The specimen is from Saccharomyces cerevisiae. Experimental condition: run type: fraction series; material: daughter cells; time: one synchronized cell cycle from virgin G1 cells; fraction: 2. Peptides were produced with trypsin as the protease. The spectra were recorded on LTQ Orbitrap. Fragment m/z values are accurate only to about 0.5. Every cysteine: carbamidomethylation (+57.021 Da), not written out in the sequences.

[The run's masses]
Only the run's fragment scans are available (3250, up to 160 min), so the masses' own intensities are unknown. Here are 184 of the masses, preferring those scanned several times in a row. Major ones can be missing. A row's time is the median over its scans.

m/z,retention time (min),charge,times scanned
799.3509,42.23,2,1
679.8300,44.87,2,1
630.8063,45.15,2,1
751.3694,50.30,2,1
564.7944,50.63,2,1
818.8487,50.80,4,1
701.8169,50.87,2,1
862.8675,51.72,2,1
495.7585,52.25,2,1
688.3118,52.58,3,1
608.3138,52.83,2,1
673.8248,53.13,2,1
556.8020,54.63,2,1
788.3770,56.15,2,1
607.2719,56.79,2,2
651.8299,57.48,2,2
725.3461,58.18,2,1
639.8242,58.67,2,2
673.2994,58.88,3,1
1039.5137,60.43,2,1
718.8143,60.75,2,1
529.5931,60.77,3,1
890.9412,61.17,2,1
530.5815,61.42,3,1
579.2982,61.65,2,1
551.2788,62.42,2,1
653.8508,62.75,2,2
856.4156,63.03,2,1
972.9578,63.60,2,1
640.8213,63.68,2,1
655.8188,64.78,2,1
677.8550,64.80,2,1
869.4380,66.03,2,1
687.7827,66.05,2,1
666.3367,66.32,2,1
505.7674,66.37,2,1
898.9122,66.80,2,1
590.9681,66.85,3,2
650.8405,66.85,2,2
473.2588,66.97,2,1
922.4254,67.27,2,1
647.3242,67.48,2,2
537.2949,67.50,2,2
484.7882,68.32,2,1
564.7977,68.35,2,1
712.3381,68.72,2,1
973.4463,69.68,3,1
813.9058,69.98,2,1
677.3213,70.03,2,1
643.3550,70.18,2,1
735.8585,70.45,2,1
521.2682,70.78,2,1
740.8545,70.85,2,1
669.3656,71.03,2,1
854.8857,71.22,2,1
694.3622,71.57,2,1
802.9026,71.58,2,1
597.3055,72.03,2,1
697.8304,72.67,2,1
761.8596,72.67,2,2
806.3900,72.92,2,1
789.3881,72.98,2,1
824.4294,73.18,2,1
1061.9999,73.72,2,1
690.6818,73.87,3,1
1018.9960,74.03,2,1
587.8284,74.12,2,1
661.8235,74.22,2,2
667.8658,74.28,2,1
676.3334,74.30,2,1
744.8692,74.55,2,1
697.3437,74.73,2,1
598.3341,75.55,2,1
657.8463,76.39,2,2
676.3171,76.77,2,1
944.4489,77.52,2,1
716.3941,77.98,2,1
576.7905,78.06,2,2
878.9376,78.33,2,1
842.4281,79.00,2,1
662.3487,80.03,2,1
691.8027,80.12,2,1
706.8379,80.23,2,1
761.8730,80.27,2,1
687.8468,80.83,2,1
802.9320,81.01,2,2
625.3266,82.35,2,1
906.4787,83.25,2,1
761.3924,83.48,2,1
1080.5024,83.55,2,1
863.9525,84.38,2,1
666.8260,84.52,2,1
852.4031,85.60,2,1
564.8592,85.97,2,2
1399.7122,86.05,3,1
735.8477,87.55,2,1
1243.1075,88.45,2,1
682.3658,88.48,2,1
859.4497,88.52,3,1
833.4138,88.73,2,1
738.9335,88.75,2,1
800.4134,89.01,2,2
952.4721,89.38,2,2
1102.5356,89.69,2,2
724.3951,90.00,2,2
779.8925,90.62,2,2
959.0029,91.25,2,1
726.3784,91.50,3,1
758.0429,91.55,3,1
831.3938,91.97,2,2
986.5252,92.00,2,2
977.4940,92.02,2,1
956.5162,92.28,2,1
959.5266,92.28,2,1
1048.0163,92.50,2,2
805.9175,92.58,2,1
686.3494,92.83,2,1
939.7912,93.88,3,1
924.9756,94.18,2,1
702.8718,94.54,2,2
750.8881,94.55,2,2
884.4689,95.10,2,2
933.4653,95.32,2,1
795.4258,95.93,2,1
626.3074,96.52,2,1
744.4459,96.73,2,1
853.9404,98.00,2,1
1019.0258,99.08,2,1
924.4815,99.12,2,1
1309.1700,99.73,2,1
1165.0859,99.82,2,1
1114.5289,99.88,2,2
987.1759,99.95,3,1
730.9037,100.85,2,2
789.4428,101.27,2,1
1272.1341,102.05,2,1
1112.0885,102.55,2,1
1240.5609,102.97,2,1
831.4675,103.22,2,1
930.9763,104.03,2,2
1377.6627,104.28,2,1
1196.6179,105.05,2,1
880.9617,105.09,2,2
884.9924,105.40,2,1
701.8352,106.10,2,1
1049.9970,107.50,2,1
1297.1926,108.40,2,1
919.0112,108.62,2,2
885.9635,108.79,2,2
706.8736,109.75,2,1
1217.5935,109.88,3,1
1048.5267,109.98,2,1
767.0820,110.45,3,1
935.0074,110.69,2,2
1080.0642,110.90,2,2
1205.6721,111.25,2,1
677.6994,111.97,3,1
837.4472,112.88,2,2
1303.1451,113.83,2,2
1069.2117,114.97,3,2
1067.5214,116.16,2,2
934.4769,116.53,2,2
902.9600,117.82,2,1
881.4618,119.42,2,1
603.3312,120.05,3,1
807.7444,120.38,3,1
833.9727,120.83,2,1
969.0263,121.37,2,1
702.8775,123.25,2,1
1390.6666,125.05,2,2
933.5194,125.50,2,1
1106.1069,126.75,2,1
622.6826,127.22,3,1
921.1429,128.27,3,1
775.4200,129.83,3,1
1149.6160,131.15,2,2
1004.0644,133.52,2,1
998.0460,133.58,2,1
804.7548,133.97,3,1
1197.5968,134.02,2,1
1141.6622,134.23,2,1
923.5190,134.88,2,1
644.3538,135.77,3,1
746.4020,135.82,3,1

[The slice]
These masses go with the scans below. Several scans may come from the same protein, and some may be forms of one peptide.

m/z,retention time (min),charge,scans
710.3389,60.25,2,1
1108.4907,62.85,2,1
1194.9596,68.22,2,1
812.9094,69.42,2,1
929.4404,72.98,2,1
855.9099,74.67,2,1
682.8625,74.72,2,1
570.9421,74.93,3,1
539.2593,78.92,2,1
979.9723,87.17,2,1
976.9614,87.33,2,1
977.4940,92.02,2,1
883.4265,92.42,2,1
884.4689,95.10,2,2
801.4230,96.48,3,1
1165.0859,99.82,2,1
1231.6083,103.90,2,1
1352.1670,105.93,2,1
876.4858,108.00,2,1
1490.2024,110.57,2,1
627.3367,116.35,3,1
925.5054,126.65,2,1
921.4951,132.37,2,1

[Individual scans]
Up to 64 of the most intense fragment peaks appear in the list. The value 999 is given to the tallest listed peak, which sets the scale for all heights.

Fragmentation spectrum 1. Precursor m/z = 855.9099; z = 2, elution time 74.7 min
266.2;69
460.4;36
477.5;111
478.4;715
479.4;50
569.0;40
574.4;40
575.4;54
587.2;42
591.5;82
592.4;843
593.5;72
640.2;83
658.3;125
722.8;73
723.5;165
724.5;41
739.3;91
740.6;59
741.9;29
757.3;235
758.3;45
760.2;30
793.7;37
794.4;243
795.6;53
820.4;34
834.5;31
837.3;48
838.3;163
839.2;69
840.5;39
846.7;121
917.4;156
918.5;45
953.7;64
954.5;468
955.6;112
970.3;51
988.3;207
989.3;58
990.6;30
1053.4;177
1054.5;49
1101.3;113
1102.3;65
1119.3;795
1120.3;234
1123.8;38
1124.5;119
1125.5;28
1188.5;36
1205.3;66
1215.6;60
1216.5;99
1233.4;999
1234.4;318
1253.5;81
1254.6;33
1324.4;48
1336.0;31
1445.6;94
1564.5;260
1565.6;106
Assigned peaks: 266.2 is y2, 478.4 is y4, 592.4 is y5, 723.5 is y6, 794.4 is y7, 954.5 is y8, 1053.4 is y9, 1124.5 is y10, 1253.5 is y11, 1324.4 is y12, 587.2 is b6, 658.3 is b7, 757.3 is b8, 917.4 is b9, 988.3 is b10, 1119.3 is b11, 1233.4 is b12, 1445.6 is b14, 574.4 is y5-H2O, 575.4 is y5-NH3, 640.2 is b7-H2O, 739.3 is b8-H2O, 970.3 is b10-H2O, 1101.3 is b11-H2O, 1215.6 is b12-H2O, 1216.5 is b12-NH3, 846.7 is prec-H2O^2, 479.4 is y4 13C, 593.5 is y5 13C, 724.5 is y6 13C, 758.3 is b8 13C, 795.6 is y7 13C, 918.5 is b9 13C, 955.6 is y8 13C, 989.3 is b10 13C, 1054.5 is y9 13C, 1102.3 is b11-H2O 13C, 1120.3 is b11 13C, 1125.5 is y10 13C, 1234.4 is b12 13C, 1254.6 is y11 13C
Candidate sequences:
1) SEVAAEAVCAMNPDLK(+6) (firm)

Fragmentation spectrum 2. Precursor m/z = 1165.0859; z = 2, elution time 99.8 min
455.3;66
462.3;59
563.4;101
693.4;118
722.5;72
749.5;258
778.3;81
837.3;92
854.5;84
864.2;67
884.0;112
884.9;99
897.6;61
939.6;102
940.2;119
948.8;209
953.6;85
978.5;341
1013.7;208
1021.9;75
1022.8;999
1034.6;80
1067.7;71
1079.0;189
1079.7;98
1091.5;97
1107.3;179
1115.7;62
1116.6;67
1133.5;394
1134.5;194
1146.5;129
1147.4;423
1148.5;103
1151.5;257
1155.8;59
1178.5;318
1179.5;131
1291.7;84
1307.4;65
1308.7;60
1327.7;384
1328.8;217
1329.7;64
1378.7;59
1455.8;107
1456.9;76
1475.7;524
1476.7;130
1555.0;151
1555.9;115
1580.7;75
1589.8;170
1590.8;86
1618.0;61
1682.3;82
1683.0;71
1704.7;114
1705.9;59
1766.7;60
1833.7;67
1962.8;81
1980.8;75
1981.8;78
Assigned peaks: 462.3 is y4, 563.4 is y5, 749.5 is y6, 978.5 is y8, 1091.5 is y9, 1178.5 is y10, 1291.7 is y11, 1378.7 is y12, 1475.7 is y13, 1589.8 is y14, 1704.7 is y15, 1833.7 is y16, 1022.8 is y18^2, 1079.0 is y19^2, 854.5 is b8, 1151.5 is b11, 1580.7 is b15, 1766.7 is b16, 1980.8 is b18, 722.5 is b7-H2O, 837.3 is b8-NH3, 1133.5 is b11-H2O, 1134.5 is b11-H2O 13C, 1179.5 is y10 13C, 1476.7 is y13 13C, 1590.8 is y14 13C, 1705.9 is y15 13C, 1981.8 is b18 13C
Candidate sequences:
1) ATLPLEDNPSISINDWTISSR (firm)

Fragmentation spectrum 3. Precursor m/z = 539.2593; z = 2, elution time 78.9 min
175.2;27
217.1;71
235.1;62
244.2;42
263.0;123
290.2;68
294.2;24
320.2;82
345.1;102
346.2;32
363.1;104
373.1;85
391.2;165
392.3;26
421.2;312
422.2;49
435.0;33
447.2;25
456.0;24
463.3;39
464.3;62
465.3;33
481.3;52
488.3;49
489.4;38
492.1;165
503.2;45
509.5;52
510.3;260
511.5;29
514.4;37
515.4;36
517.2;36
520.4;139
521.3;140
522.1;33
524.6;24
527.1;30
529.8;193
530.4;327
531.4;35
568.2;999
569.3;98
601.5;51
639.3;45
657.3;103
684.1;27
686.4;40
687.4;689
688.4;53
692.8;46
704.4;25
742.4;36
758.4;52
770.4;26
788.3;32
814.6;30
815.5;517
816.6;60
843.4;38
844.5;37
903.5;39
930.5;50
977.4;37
Assigned peaks: 687.4 is y5, 758.4 is y6, 815.5 is y7, 930.5 is y8, 263.0 is b2, 320.2 is b3, 391.2 is b4, 373.1 is b4-H2O, 235.1 is a2, 530.4 is prec-H2O^2, 392.3 is b4 13C, 688.4 is y5 13C, 816.6 is y7 13C
Candidate sequences:
1) FDGALFMDR(+6) (good)

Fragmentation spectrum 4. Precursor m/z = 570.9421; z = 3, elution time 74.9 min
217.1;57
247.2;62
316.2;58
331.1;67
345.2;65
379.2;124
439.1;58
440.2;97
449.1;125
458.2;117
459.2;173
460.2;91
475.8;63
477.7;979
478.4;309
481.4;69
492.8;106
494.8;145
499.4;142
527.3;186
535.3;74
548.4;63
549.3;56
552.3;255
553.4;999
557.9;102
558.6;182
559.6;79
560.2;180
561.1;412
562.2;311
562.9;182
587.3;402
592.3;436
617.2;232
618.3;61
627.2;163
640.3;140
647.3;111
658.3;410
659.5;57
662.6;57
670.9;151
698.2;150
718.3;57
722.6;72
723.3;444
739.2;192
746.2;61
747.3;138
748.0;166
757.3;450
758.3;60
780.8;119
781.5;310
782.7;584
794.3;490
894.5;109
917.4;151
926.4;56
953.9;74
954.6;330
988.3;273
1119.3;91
Same neutral mass as scan 1, in a different charge state and at about the same time. Recurring here: scan 1's b9, b10, b11, y4, y5, y6, y7 and y8.
Assigned peaks: 478.4 is y4, 592.3 is y5, 723.3 is y6, 794.3 is y7, 954.6 is y8, 477.7 is y8^2, 527.3 is y9^2, 562.9 is y10^2, 627.2 is y11^2, 698.2 is y13^2, 748.0 is y14^2, 217.1 is b2, 316.2 is b3, 458.2 is b5, 587.3 is b6, 658.3 is b7, 757.3 is b8, 379.2 is b8^2, 917.4 is b9, 459.2 is b9^2, 988.3 is b10, 494.8 is b10^2, 1119.3 is b11, 560.2 is b11^2, 617.2 is b12^2, 440.2 is b5-H2O, 640.3 is b7-H2O, 659.5 is b7 13C, 758.3 is b8 13C
Candidate sequences:
1) SEVAAEAVCAMNPDLK(+6) (firm)

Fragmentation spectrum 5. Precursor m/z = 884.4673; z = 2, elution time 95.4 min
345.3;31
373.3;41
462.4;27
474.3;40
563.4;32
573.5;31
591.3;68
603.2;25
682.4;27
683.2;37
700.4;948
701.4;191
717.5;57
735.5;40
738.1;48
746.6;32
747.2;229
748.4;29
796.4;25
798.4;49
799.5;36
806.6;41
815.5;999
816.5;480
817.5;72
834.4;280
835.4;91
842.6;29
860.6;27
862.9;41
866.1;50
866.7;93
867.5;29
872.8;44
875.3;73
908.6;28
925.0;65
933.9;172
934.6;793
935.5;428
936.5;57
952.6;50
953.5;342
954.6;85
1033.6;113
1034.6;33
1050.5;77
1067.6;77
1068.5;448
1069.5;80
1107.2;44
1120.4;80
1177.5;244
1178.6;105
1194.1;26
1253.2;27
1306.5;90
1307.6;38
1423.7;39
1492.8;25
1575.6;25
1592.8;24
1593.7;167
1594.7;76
Assigned peaks: 866.7 is y7, 953.5 is y8, 1067.6 is y9, 806.6 is y15^2, 701.4 is b7, 815.5 is b8, 735.5 is y6-H2O, 1050.5 is y9-NH3, 798.4 is b8-NH3, 816.5 is b8 13C, 954.6 is y8 13C
Candidate sequences:
1) RSDLTGANSIYSVEKK (good)

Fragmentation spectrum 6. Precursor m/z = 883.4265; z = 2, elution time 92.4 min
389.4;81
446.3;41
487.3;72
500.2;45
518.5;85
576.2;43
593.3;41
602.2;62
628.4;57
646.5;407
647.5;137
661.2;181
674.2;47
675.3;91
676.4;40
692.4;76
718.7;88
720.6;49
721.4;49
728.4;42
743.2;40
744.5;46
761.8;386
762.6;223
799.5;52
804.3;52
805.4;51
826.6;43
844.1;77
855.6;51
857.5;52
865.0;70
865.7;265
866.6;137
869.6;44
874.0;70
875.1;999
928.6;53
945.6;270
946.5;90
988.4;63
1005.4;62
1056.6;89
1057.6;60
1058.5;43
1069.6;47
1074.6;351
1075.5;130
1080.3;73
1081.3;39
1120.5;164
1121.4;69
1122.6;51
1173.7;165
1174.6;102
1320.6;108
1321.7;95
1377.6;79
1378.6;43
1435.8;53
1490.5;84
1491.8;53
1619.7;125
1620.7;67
Assigned peaks: 389.4 is y3, 518.5 is y4, 646.5 is y5, 945.6 is y8, 1074.6 is y9, 1173.7 is y10, 1320.6 is y11, 661.2 is y11^2, 1435.8 is y12, 718.7 is y12^2, 761.8 is y13^2, 826.6 is y14^2, 446.3 is b4, 593.3 is b5, 692.4 is b6, 1005.4 is b9, 1120.5 is b10, 1377.6 is b12, 1490.5 is b13, 1619.7 is b14, 500.2 is y4-H2O, 628.4 is y5-H2O, 744.5 is y6-NH3, 857.5 is y7-NH3, 928.6 is y8-NH3, 1056.6 is y9-H2O, 576.2 is b5-NH3, 674.2 is b6-H2O, 675.3 is b6-NH3, 804.3 is b7-NH3, 988.4 is b9-NH3, 647.5 is y5 13C, 676.4 is b6-NH3 13C, 946.5 is y8 13C, 1075.5 is y9 13C, 1121.4 is b10 13C, 1174.6 is y10 13C, 1321.7 is y11 13C, 1378.6 is b12 13C, 1620.7 is b14 13C
Candidate sequences:
1) NESDFVEALDKELEK (firm)

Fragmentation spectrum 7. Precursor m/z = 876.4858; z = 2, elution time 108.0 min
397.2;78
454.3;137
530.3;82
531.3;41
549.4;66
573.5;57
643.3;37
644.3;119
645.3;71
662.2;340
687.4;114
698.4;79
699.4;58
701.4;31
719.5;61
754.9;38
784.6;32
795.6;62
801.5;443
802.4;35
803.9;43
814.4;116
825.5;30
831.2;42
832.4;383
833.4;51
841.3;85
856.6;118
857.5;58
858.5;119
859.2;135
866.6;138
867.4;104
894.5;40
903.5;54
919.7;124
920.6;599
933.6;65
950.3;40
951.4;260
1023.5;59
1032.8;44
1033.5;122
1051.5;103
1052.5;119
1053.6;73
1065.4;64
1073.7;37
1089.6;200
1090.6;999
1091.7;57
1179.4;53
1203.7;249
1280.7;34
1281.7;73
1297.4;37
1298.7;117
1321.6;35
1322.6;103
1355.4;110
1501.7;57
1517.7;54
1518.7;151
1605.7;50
Assigned peaks: none
Candidate sequences: no peptide assigned

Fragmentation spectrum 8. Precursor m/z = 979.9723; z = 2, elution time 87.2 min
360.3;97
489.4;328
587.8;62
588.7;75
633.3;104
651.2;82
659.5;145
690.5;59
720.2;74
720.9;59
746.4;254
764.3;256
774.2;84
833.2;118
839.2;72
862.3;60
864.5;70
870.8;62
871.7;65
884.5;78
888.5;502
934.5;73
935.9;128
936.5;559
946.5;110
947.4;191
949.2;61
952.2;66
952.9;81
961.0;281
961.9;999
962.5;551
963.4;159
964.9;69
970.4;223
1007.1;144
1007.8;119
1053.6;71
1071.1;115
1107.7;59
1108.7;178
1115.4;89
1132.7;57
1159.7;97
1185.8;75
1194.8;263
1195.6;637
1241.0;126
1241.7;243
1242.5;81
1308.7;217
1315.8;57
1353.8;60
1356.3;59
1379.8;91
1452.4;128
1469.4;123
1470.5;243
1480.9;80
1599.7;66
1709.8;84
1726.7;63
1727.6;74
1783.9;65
Assigned peaks: 1108.7 is y10, 1195.6 is y11, 1308.7 is y12, 1379.8 is y13, 690.5 is y13^2, 1480.9 is y14, 651.2 is b6, 764.3 is b7, 633.3 is b6-H2O, 746.4 is b7-H2O, 833.2 is b8-H2O, 934.5 is b9-H2O
Candidate sequences:
1) GEYETAISTLNDAVEQGR(+6) (good)

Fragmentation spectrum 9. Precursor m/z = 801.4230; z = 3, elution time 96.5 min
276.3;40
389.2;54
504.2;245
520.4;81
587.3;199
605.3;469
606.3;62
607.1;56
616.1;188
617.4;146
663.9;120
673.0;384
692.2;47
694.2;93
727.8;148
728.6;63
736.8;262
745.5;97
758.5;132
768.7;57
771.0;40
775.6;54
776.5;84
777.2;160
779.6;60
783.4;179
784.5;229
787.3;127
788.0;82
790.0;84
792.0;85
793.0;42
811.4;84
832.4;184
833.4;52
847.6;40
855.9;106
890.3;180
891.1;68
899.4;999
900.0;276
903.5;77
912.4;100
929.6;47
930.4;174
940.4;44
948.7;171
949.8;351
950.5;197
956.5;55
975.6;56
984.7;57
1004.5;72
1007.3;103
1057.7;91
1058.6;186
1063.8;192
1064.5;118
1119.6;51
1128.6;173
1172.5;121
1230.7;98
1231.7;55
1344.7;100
Assigned peaks: 276.3 is y2, 389.2 is y3, 605.3 is y5, 832.4 is y7, 903.5 is y8, 1172.5 is y10, 758.5 is y20^3, 1230.7 is b11, 616.1 is b11^2, 899.4 is b16^2, 1064.5 is b19^2, 1119.6 is b20-H2O^2, 504.2 is a5, 587.3 is y5-H2O or y10^2, 606.3 is y5 13C, 833.4 is y7 13C, 1231.7 is b11 13C
Candidate sequences:
1) EATETKQQLNSLRANLESLEK (good)

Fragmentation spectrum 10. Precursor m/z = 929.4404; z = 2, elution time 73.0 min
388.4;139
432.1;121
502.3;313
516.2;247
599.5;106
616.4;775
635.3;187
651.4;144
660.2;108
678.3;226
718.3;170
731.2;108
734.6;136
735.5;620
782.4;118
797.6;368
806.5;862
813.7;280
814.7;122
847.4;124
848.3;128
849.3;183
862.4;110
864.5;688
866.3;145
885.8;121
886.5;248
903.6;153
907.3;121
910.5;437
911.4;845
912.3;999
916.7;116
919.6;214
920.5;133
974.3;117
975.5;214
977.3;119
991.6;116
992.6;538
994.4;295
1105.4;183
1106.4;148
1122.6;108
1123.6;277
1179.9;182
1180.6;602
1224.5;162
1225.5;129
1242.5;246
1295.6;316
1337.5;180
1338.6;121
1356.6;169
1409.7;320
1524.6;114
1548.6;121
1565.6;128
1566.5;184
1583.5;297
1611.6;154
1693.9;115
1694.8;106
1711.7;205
Assigned peaks: 735.5 is y6, 864.5 is y7, 992.6 is y8, 1123.6 is y9, 1180.6 is y10, 1295.6 is y11, 1409.7 is y12, 1524.6 is y13, 1611.6 is y14, 806.5 is y14^2, 678.3 is b6, 866.3 is b8, 994.4 is b9, 975.5 is y8-NH3, 797.6 is y14-H2O^2, 660.2 is b6-H2O, 718.3 is b7-NH3, 848.3 is b8-H2O, 849.3 is b8-NH3, 977.3 is b9-NH3, 1105.4 is b10-H2O
Candidate sequences:
1) FVSDNDGMQELNNIQK(+6) (firm)

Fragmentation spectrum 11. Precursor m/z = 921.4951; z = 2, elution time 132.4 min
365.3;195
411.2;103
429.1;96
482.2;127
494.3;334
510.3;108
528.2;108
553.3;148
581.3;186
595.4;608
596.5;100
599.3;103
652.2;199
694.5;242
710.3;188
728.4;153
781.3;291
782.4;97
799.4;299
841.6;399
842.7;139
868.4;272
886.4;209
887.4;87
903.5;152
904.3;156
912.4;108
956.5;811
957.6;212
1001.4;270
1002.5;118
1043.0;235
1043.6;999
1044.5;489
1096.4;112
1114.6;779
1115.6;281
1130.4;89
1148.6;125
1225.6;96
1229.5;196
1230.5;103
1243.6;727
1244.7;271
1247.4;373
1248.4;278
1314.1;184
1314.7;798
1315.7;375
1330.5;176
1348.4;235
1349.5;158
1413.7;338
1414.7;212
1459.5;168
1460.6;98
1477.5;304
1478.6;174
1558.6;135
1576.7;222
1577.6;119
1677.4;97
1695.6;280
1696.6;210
Assigned peaks: 365.3 is y3, 494.3 is y4, 595.4 is y5, 694.5 is y6, 841.6 is y7, 956.5 is y8, 1043.6 is y9, 1114.6 is y10, 1243.6 is y11, 1314.7 is y12, 1413.7 is y13, 429.1 is b4, 528.2 is b5, 599.3 is b6, 728.4 is b7, 799.4 is b8, 886.4 is b9, 1001.4 is b10, 1148.6 is b11, 1247.4 is b12, 1477.5 is b14, 1576.7 is b15, 1225.6 is y11-H2O, 411.2 is b4-H2O, 510.3 is b5-H2O, 581.3 is b6-H2O, 710.3 is b7-H2O, 781.3 is b8-H2O, 868.4 is b9-H2O, 1229.5 is b12-H2O, 1330.5 is b13-H2O, 1459.5 is b14-H2O, 912.4 is prec-H2O^2, 596.5 is y5 13C, 782.4 is b8-H2O 13C, 842.7 is y7 13C, 887.4 is b9 13C, 957.6 is y8 13C, 1002.5 is b10 13C, 1044.5 is y9 13C, 1115.6 is y10 13C, 1230.5 is b12-H2O 13C, 1244.7 is y11 13C, 1248.4 is b12 13C, 1315.7 is y12 13C, 1414.7 is y13 13C, 1460.6 is b14-H2O 13C, 1478.6 is b14 13C, 1577.6 is b15 13C
Candidate sequences:
1) VESIVAEASDFVTEVLK(+6) (firm)

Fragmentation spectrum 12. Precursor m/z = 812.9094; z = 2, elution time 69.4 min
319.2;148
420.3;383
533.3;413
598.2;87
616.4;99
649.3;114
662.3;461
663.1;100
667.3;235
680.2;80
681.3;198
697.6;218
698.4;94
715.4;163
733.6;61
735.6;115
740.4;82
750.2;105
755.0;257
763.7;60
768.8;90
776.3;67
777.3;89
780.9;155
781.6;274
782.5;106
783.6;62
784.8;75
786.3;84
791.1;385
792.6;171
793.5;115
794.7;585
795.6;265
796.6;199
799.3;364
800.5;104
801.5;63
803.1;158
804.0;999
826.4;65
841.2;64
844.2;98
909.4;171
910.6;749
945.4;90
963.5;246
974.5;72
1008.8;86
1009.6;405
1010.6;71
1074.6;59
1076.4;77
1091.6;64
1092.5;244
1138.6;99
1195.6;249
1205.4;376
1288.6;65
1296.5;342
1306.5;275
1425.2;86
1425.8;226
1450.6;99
Assigned peaks: 781.6 is y7, 910.6 is y8, 1009.6 is y9, 1138.6 is y10, 1195.6 is y11, 1296.5 is y12, 1425.8 is y13, 777.3 is y14^2, 616.4 is b6, 715.4 is b7, 844.2 is b8, 763.7 is y7-H2O, 598.2 is b6-H2O, 826.4 is b8-H2O, 804.0 is prec-H2O^2, 782.5 is y7 13C, 1010.6 is y9 13C
Candidate sequences:
1) AQETGEVELEITGSR(+6) (firm)

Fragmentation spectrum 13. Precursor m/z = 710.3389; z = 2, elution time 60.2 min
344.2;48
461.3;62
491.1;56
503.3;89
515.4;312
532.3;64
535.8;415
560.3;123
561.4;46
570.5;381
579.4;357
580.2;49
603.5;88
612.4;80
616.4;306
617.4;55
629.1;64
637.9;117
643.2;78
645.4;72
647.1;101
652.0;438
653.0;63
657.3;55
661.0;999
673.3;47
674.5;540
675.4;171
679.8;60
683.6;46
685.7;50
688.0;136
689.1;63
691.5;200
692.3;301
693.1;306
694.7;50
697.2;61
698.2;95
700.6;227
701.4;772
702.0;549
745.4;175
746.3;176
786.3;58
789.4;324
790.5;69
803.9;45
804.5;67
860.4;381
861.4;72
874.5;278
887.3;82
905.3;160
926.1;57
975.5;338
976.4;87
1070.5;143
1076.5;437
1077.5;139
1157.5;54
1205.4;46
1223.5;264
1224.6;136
Assigned peaks: 515.4 is y5, 616.4 is y6, 745.4 is y7, 874.5 is y8, 1070.5 is y10, 535.8 is y10^2, 579.4 is y11^2, 675.4 is b6, 804.5 is b7, 701.4 is prec-H2O^2, 617.4 is y6 13C
Candidate sequences:
1) FDSPVEETPATAR (firm)

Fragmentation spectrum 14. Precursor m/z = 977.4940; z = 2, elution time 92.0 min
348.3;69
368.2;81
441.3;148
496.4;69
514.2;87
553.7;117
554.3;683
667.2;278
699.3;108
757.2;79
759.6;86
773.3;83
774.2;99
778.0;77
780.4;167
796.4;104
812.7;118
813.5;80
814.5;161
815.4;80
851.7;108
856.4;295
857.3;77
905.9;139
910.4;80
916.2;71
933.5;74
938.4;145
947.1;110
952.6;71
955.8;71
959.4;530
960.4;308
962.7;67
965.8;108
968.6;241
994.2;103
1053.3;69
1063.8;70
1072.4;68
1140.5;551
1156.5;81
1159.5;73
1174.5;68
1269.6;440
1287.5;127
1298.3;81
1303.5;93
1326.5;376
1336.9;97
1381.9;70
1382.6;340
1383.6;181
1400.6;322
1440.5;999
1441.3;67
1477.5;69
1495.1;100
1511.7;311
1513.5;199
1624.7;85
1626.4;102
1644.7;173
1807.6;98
Assigned peaks: 441.3 is y3, 554.3 is y4, 780.4 is y6, 938.4 is y8, 1140.5 is y10, 1269.6 is y11, 1326.5 is y12, 1383.6 is y13, 1440.5 is y14, 1511.7 is y15, 1624.7 is y16, 812.7 is y16^2, 856.4 is y17^2, 514.2 is b5, 1174.5 is b13, 1287.5 is b14, 1400.6 is b15, 1513.5 is b16, 1644.7 is b17, 796.4 is b9-H2O, 1156.5 is b13-H2O, 1382.6 is b15-H2O, 667.2 is y5 or b8-H2O, 968.6 is prec-H2O^2
Candidate sequences:
1) IESLAGGGESDSALILMYK (firm)

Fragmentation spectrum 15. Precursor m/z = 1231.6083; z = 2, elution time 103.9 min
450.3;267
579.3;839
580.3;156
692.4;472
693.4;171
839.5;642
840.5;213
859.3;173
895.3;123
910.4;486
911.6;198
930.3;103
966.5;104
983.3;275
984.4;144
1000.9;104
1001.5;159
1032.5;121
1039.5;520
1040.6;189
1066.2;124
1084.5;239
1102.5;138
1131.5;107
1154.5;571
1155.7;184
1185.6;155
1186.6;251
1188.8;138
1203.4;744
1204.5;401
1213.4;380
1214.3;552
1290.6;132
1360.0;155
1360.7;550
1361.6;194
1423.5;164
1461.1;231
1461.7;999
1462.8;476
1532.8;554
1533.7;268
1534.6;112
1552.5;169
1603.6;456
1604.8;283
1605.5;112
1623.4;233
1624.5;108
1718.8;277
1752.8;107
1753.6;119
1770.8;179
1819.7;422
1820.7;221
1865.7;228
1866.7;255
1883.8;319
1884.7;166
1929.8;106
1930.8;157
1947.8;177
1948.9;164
Assigned peaks: 1360.7 is y11, 1461.7 is y12, 1532.8 is y13, 1603.6 is y14, 1718.8 is y15, 1819.7 is y16, 910.4 is y16^2, 1947.8 is y17, 1131.5 is y20^2, 859.3 is b8, 930.3 is b9, 1001.5 is b10, 1102.5 is b11, 1930.8 is y17-NH3, 1084.5 is b11-H2O, 1361.6 is y11 13C, 1462.8 is y12 13C, 1533.7 is y13 13C, 1820.7 is y16 13C, 1948.9 is y17 13C
Candidate sequences:
1) ISNSIQTDAATLSDEAFIEQFR(+6) (good)

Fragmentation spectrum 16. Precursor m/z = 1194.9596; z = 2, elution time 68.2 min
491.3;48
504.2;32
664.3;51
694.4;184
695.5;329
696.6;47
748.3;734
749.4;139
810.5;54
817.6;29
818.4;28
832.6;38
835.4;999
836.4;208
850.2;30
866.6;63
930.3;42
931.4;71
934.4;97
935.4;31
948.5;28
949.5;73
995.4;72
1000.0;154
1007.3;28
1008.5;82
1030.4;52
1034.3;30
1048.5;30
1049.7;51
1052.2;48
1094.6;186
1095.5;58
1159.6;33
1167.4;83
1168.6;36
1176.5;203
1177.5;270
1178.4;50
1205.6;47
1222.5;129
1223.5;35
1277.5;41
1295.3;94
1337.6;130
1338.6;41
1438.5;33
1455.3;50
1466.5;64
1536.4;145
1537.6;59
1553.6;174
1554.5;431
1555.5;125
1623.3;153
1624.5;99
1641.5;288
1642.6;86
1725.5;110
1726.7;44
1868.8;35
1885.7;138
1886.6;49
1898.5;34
Assigned peaks: 491.3 is y4, 748.3 is y6, 835.4 is y7, 934.4 is y8, 1094.6 is y9, 1222.5 is y10, 1337.6 is y11, 1466.5 is y12, 1553.6 is y13, 1725.5 is y15, 1885.7 is y16, 1000.0 is y17^2, 1049.7 is y18^2, 504.2 is b4, 664.3 is b5, 1167.4 is b10, 1295.3 is b11, 1455.3 is b12, 1554.5 is b13, 1641.5 is b14, 1898.5 is b16, 1205.6 is y10-NH3, 1868.8 is y16-NH3, 1034.3 is b9-H2O, 1277.5 is b11-H2O, 1438.5 is b12-NH3, 1536.4 is b13-H2O or y13-NH3, 749.4 is y6 13C, 935.4 is y8 13C, 1095.5 is y9 13C, 1223.5 is y10 13C, 1338.6 is y11 13C, 1555.5 is b13 13C, 1642.6 is b14 13C, 1886.6 is y16 13C
Candidate sequences:
1) CMVICGDSEDQCVSPCGVCR (firm)

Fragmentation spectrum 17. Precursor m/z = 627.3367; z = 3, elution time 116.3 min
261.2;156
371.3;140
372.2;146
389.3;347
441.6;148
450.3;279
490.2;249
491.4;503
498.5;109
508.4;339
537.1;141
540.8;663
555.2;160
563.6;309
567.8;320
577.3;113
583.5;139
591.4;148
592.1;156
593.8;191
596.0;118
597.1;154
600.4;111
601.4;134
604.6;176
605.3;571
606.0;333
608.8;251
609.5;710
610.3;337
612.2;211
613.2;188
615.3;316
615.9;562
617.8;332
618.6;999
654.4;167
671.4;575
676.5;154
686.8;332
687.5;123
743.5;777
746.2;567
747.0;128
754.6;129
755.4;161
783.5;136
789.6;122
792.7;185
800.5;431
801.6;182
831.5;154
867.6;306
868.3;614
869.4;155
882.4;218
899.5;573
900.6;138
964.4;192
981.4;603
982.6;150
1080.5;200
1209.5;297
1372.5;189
Assigned peaks: 261.2 is y4^2, 868.3 is y7, 981.4 is y8, 491.4 is y8^2, 1080.5 is y9, 540.8 is y9^2, 618.6 is y10^2, 371.3 is b3, 800.5 is b7, 899.5 is b8, 450.3 is b8^2, 563.6 is b10^2, 671.4 is b12-H2O^2, 755.4 is y6 or y13^2, 801.6 is b7 13C, 869.4 is y7 13C, 900.6 is b8 13C, 982.6 is y8 13C
Candidate sequences:
1) LKEEGSRVLIFSQMSR (speculative)

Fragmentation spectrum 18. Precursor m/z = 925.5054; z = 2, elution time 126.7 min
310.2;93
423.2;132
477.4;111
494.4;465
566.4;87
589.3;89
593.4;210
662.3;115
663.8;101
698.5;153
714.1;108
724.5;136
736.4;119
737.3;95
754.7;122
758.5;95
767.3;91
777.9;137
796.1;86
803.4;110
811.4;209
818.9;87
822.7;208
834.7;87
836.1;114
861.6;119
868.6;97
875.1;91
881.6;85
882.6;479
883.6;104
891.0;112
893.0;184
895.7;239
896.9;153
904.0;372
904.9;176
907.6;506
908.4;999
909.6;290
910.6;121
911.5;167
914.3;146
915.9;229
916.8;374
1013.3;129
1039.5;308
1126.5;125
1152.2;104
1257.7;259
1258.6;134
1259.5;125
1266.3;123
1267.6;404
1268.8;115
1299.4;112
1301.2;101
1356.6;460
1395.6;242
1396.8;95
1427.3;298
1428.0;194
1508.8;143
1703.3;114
Assigned peaks: 310.2 is y2, 423.2 is y3, 494.4 is y4, 593.4 is y5, 724.5 is y6, 1039.5 is y9, 1267.6 is y11, 1395.6 is y12, 1508.8 is y13, 811.4 is b7, 1126.5 is b10, 1257.7 is b11, 1356.6 is b12, 477.4 is y4-NH3, 566.4 is b5-NH3, 908.4 is b8-H2O, 698.5 is b6 or y12^2, 916.8 is prec-H2O^2, 909.6 is b8-H2O 13C, 1258.6 is b11 13C, 1268.8 is y11 13C, 1396.8 is y12 13C
Candidate sequences:
1) VIELQDLDSLMVALYK (firm)

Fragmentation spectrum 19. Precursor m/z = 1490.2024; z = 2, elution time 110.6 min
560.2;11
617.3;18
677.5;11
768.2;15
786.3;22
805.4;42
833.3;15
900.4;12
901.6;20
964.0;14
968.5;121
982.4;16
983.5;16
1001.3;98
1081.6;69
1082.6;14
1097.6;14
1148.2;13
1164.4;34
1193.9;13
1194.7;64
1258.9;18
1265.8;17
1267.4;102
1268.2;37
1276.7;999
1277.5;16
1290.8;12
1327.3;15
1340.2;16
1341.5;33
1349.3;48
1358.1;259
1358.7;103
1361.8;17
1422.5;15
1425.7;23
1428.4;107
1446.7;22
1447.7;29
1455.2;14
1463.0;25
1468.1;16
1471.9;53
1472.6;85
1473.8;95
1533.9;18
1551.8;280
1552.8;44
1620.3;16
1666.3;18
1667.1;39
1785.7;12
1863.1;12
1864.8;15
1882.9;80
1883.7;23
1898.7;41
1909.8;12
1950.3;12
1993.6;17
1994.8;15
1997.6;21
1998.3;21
Assigned peaks: 805.4 is y9, 968.5 is y10, 1081.6 is y11, 1194.7 is y12, 1341.5 is y13, 1551.8 is y15, 1667.1 is y16, 1882.9 is y18, 1276.7 is y24^2, 1358.1 is y25^2, 786.3 is b6, 1428.4 is b12, 1898.7 is b16, 1267.4 is y24-H2O^2, 1349.3 is y25-H2O^2, 1082.6 is y11 13C, 1552.8 is y15 13C, 1883.7 is y18 13C
Candidate sequences:
1) TYYPCTPVDSEDPLFLLYTSGSTGAPK (firm)

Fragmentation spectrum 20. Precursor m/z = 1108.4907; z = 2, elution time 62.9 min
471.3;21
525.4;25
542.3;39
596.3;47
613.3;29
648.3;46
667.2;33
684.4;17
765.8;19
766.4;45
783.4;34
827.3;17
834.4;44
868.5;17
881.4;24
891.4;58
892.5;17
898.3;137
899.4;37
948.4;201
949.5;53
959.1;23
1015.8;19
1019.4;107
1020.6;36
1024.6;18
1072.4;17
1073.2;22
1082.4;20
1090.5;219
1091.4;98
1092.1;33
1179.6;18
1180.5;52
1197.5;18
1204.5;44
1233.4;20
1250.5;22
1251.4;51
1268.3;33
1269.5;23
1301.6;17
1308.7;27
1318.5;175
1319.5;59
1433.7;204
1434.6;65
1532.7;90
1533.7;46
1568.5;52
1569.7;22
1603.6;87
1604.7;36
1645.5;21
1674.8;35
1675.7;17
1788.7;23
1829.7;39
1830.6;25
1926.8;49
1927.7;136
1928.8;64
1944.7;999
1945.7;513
Assigned peaks: 648.3 is y5, 834.4 is y7, 891.4 is y8, 948.4 is y9, 1019.4 is y10, 1090.5 is y11, 1204.5 is y12, 1318.5 is y13, 1433.7 is y14, 1532.7 is y15, 1603.6 is y16, 1674.8 is y17, 1788.7 is y18, 959.1 is y20^2, 542.3 is b6, 613.3 is b7, 783.4 is b9, 898.3 is b10, 1197.5 is b13, 1268.3 is b14, 1568.5 is b18, 1829.7 is b20, 1944.7 is b21, 1072.4 is y11-H2O, 525.4 is b6-NH3, 596.3 is b7-NH3, 667.2 is b8-NH3, 766.4 is b9-NH3, 881.4 is b10-NH3, 1180.5 is b13-NH3, 1250.5 is b14-H2O, 1251.4 is b14-NH3, 1308.7 is b15-NH3, 1926.8 is b21-H2O, 1927.7 is b21-NH3, 892.5 is y8 13C, 899.4 is b10 13C, 949.5 is y9 13C, 1020.6 is y10 13C, 1091.4 is y11 13C, 1269.5 is b14 13C, 1319.5 is y13 13C, 1434.6 is y14 13C, 1533.7 is y15 13C, 1604.7 is y16 13C, 1675.7 is y17 13C, 1830.6 is b20 13C, 1928.8 is b21-NH3 13C, 1945.7 is b21 13C
Candidate sequences:
1) APMGANAAVDNNAAGGGEFNDPR (firm)

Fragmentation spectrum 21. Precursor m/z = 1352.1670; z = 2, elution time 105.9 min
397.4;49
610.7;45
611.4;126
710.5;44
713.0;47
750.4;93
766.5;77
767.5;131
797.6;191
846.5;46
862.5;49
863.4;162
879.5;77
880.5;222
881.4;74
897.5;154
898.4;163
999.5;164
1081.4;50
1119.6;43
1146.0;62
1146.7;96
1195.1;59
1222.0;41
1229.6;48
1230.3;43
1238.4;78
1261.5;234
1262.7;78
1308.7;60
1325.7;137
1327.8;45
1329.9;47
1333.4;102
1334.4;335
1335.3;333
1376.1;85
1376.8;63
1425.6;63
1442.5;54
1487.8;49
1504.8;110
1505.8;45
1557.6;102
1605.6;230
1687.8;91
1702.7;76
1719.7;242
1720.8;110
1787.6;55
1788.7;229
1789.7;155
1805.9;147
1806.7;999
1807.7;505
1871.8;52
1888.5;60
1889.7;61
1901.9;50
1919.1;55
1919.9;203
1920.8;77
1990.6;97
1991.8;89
Assigned peaks: 397.4 is y3, 611.4 is y5, 710.5 is y6, 797.6 is y7, 898.4 is y8, 999.5 is y9, 1146.7 is y10, 1261.5 is y11, 1376.8 is y12, 1504.8 is y13, 1605.6 is y14, 1719.7 is y15, 1806.7 is y16, 1919.9 is y17, 1990.6 is y18, 1195.1 is y22^2, 897.5 is b9, 1327.8 is b13, 1442.5 is b14, 1557.6 is b15, 1805.9 is b17, 1487.8 is y13-NH3, 1702.7 is y15-NH3, 1901.9 is y17-H2O, 1229.6 is y23-H2O^2, 766.5 is b8-H2O, 767.5 is b8-NH3, 879.5 is b9-H2O, 1081.4 is b11-NH3, 1425.6 is b14-NH3, 1687.8 is b16-NH3, 1787.6 is b17-H2O, 880.5 is b9-NH3 or y8-H2O, 1788.7 is b17-NH3 or y16-H2O, 1505.8 is y13 13C, 1720.8 is y15 13C, 1807.7 is y16 13C, 1920.8 is y17 13C, 1991.8 is y18 13C
Candidate sequences:
1) INSAVNNAISNTQDDFTTSVDVMLK(+6) (firm)

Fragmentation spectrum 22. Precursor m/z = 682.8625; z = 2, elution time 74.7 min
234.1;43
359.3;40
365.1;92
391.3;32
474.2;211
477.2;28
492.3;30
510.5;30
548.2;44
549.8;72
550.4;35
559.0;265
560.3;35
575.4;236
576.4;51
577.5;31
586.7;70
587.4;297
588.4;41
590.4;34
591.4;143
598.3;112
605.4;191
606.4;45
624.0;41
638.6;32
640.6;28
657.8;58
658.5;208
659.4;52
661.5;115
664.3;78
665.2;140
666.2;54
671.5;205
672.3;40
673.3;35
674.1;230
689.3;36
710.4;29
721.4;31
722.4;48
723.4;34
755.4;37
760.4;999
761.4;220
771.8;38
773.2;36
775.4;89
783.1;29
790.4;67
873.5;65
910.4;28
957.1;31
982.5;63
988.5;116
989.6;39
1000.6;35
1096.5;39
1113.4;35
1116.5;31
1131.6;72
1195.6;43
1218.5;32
Assigned peaks: 591.4 is y5, 988.5 is b9, 1218.5 is b11, 760.4 is y7-NH3, 873.5 is y8-NH3, 560.3 is a5, 674.1 is prec-H2O^2, 761.4 is y7-NH3 13C, 989.6 is b9 13C
Candidate sequences:
1) FGRNLVSLTDDK (good)

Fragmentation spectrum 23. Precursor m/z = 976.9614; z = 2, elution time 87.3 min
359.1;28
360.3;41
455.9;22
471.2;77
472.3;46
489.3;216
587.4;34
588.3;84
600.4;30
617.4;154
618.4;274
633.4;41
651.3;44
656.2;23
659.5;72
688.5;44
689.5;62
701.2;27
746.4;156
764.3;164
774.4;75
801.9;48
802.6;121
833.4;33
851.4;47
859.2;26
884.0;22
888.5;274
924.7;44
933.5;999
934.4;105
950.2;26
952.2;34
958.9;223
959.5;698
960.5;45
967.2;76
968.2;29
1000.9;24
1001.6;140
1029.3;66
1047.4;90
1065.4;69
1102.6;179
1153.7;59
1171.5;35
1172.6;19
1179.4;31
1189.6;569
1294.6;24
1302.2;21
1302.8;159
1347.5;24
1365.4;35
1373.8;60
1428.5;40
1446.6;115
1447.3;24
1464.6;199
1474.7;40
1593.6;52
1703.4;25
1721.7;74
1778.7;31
Against scan 8, the neutral mass is about 6.02 Da lighter. The peaks in common include scan 8's b6 and b7. Shifted by that mass: scan 8's y10 to 1102.6, y11 to 1189.6, y12 to 1302.8, y13 to 1373.8, y14 to 1474.7.
Assigned peaks: 360.3 is y3, 489.3 is y4, 588.3 is y5, 659.5 is y6, 774.4 is y7, 888.5 is y8, 1001.6 is y9, 1102.6 is y10, 1189.6 is y11, 1302.8 is y12, 1373.8 is y13, 1474.7 is y14, 802.6 is y15^2, 884.0 is y16^2, 651.3 is b6, 764.3 is b7, 851.4 is b8, 1065.4 is b10, 1179.4 is b11, 1294.6 is b12, 1464.6 is b14, 1593.6 is b15, 1721.7 is b16, 1778.7 is b17, 471.2 is y4-H2O, 1171.5 is y11-H2O, 633.4 is b6-H2O, 746.4 is b7-H2O, 833.4 is b8-H2O, 1047.4 is b10-H2O, 1446.6 is b14-H2O
Candidate sequences:
1) GEYETAISTLNDAVEQGR (firm)

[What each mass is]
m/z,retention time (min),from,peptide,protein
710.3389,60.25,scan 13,FDSPVEETPATAR,FIP1
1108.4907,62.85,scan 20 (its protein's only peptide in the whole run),APMGANAAVDNNAAGGGEFNDPR,CUE1 (rests on one peptide)
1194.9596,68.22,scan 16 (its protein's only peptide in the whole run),CMVICGDSEDQCVSPCGVCR,CDD1 (rests on one peptide)
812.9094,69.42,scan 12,AQETGEVELEITGSR(+6),SCP160
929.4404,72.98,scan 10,FVSDNDGMQELNNIQK(+6),PEX14
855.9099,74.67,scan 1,SEVAAEAVCAMNPDLK(+6),UBA1
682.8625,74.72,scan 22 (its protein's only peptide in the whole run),FGRNLVSLTDDK,LST7 (rests on one peptide)
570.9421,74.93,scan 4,SEVAAEAVCAMNPDLK(+6),UBA1
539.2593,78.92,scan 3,FDGALFMDR(+6),GBP2
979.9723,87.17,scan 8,GEYETAISTLNDAVEQGR(+6),STI1
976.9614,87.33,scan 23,GEYETAISTLNDAVEQGR,STI1
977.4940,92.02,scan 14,IESLAGGGESDSALILMYK,UBP6
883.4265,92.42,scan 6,NESDFVEALDKELEK,VTC3
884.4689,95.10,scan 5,RSDLTGANSIYSVEKK,UBP6
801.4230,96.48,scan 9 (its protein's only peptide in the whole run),EATETKQQLNSLRANLESLEK,USO1 (rests on one peptide)
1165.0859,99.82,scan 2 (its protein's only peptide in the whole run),ATLPLEDNPSISINDWTISSR,TIP41 (rests on one peptide)
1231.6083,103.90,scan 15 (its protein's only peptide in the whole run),ISNSIQTDAATLSDEAFIEQFR(+6),DDI1 (rests on one peptide)
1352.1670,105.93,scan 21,INSAVNNAISNTQDDFTTSVDVMLK(+6),SRP54
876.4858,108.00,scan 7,unlabelled,-
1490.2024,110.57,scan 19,TYYPCTPVDSEDPLFLLYTSGSTGAPK,ACS1
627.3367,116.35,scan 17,LKEEGSRVLIFSQMSR (only a guess),"ISW1, if the peptide is right"
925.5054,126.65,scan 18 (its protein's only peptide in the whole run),VIELQDLDSLMVALYK,PDE2 (rests on one peptide)
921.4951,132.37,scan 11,VESIVAEASDFVTEVLK(+6),SCP160

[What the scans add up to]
- Scans 5 and 14: 2 peptides of Ubiquitin carboxyl-terminal hydrolase 6 (UBP6, P43593). These scans cover residues 287-302 and 477-495 of its 499 residues.
- Scans 11 and 12: 2 peptides of Protein SCP160 (SCP160, P06105). These scans cover residues 827-841 and 851-867 of its 1222 residues.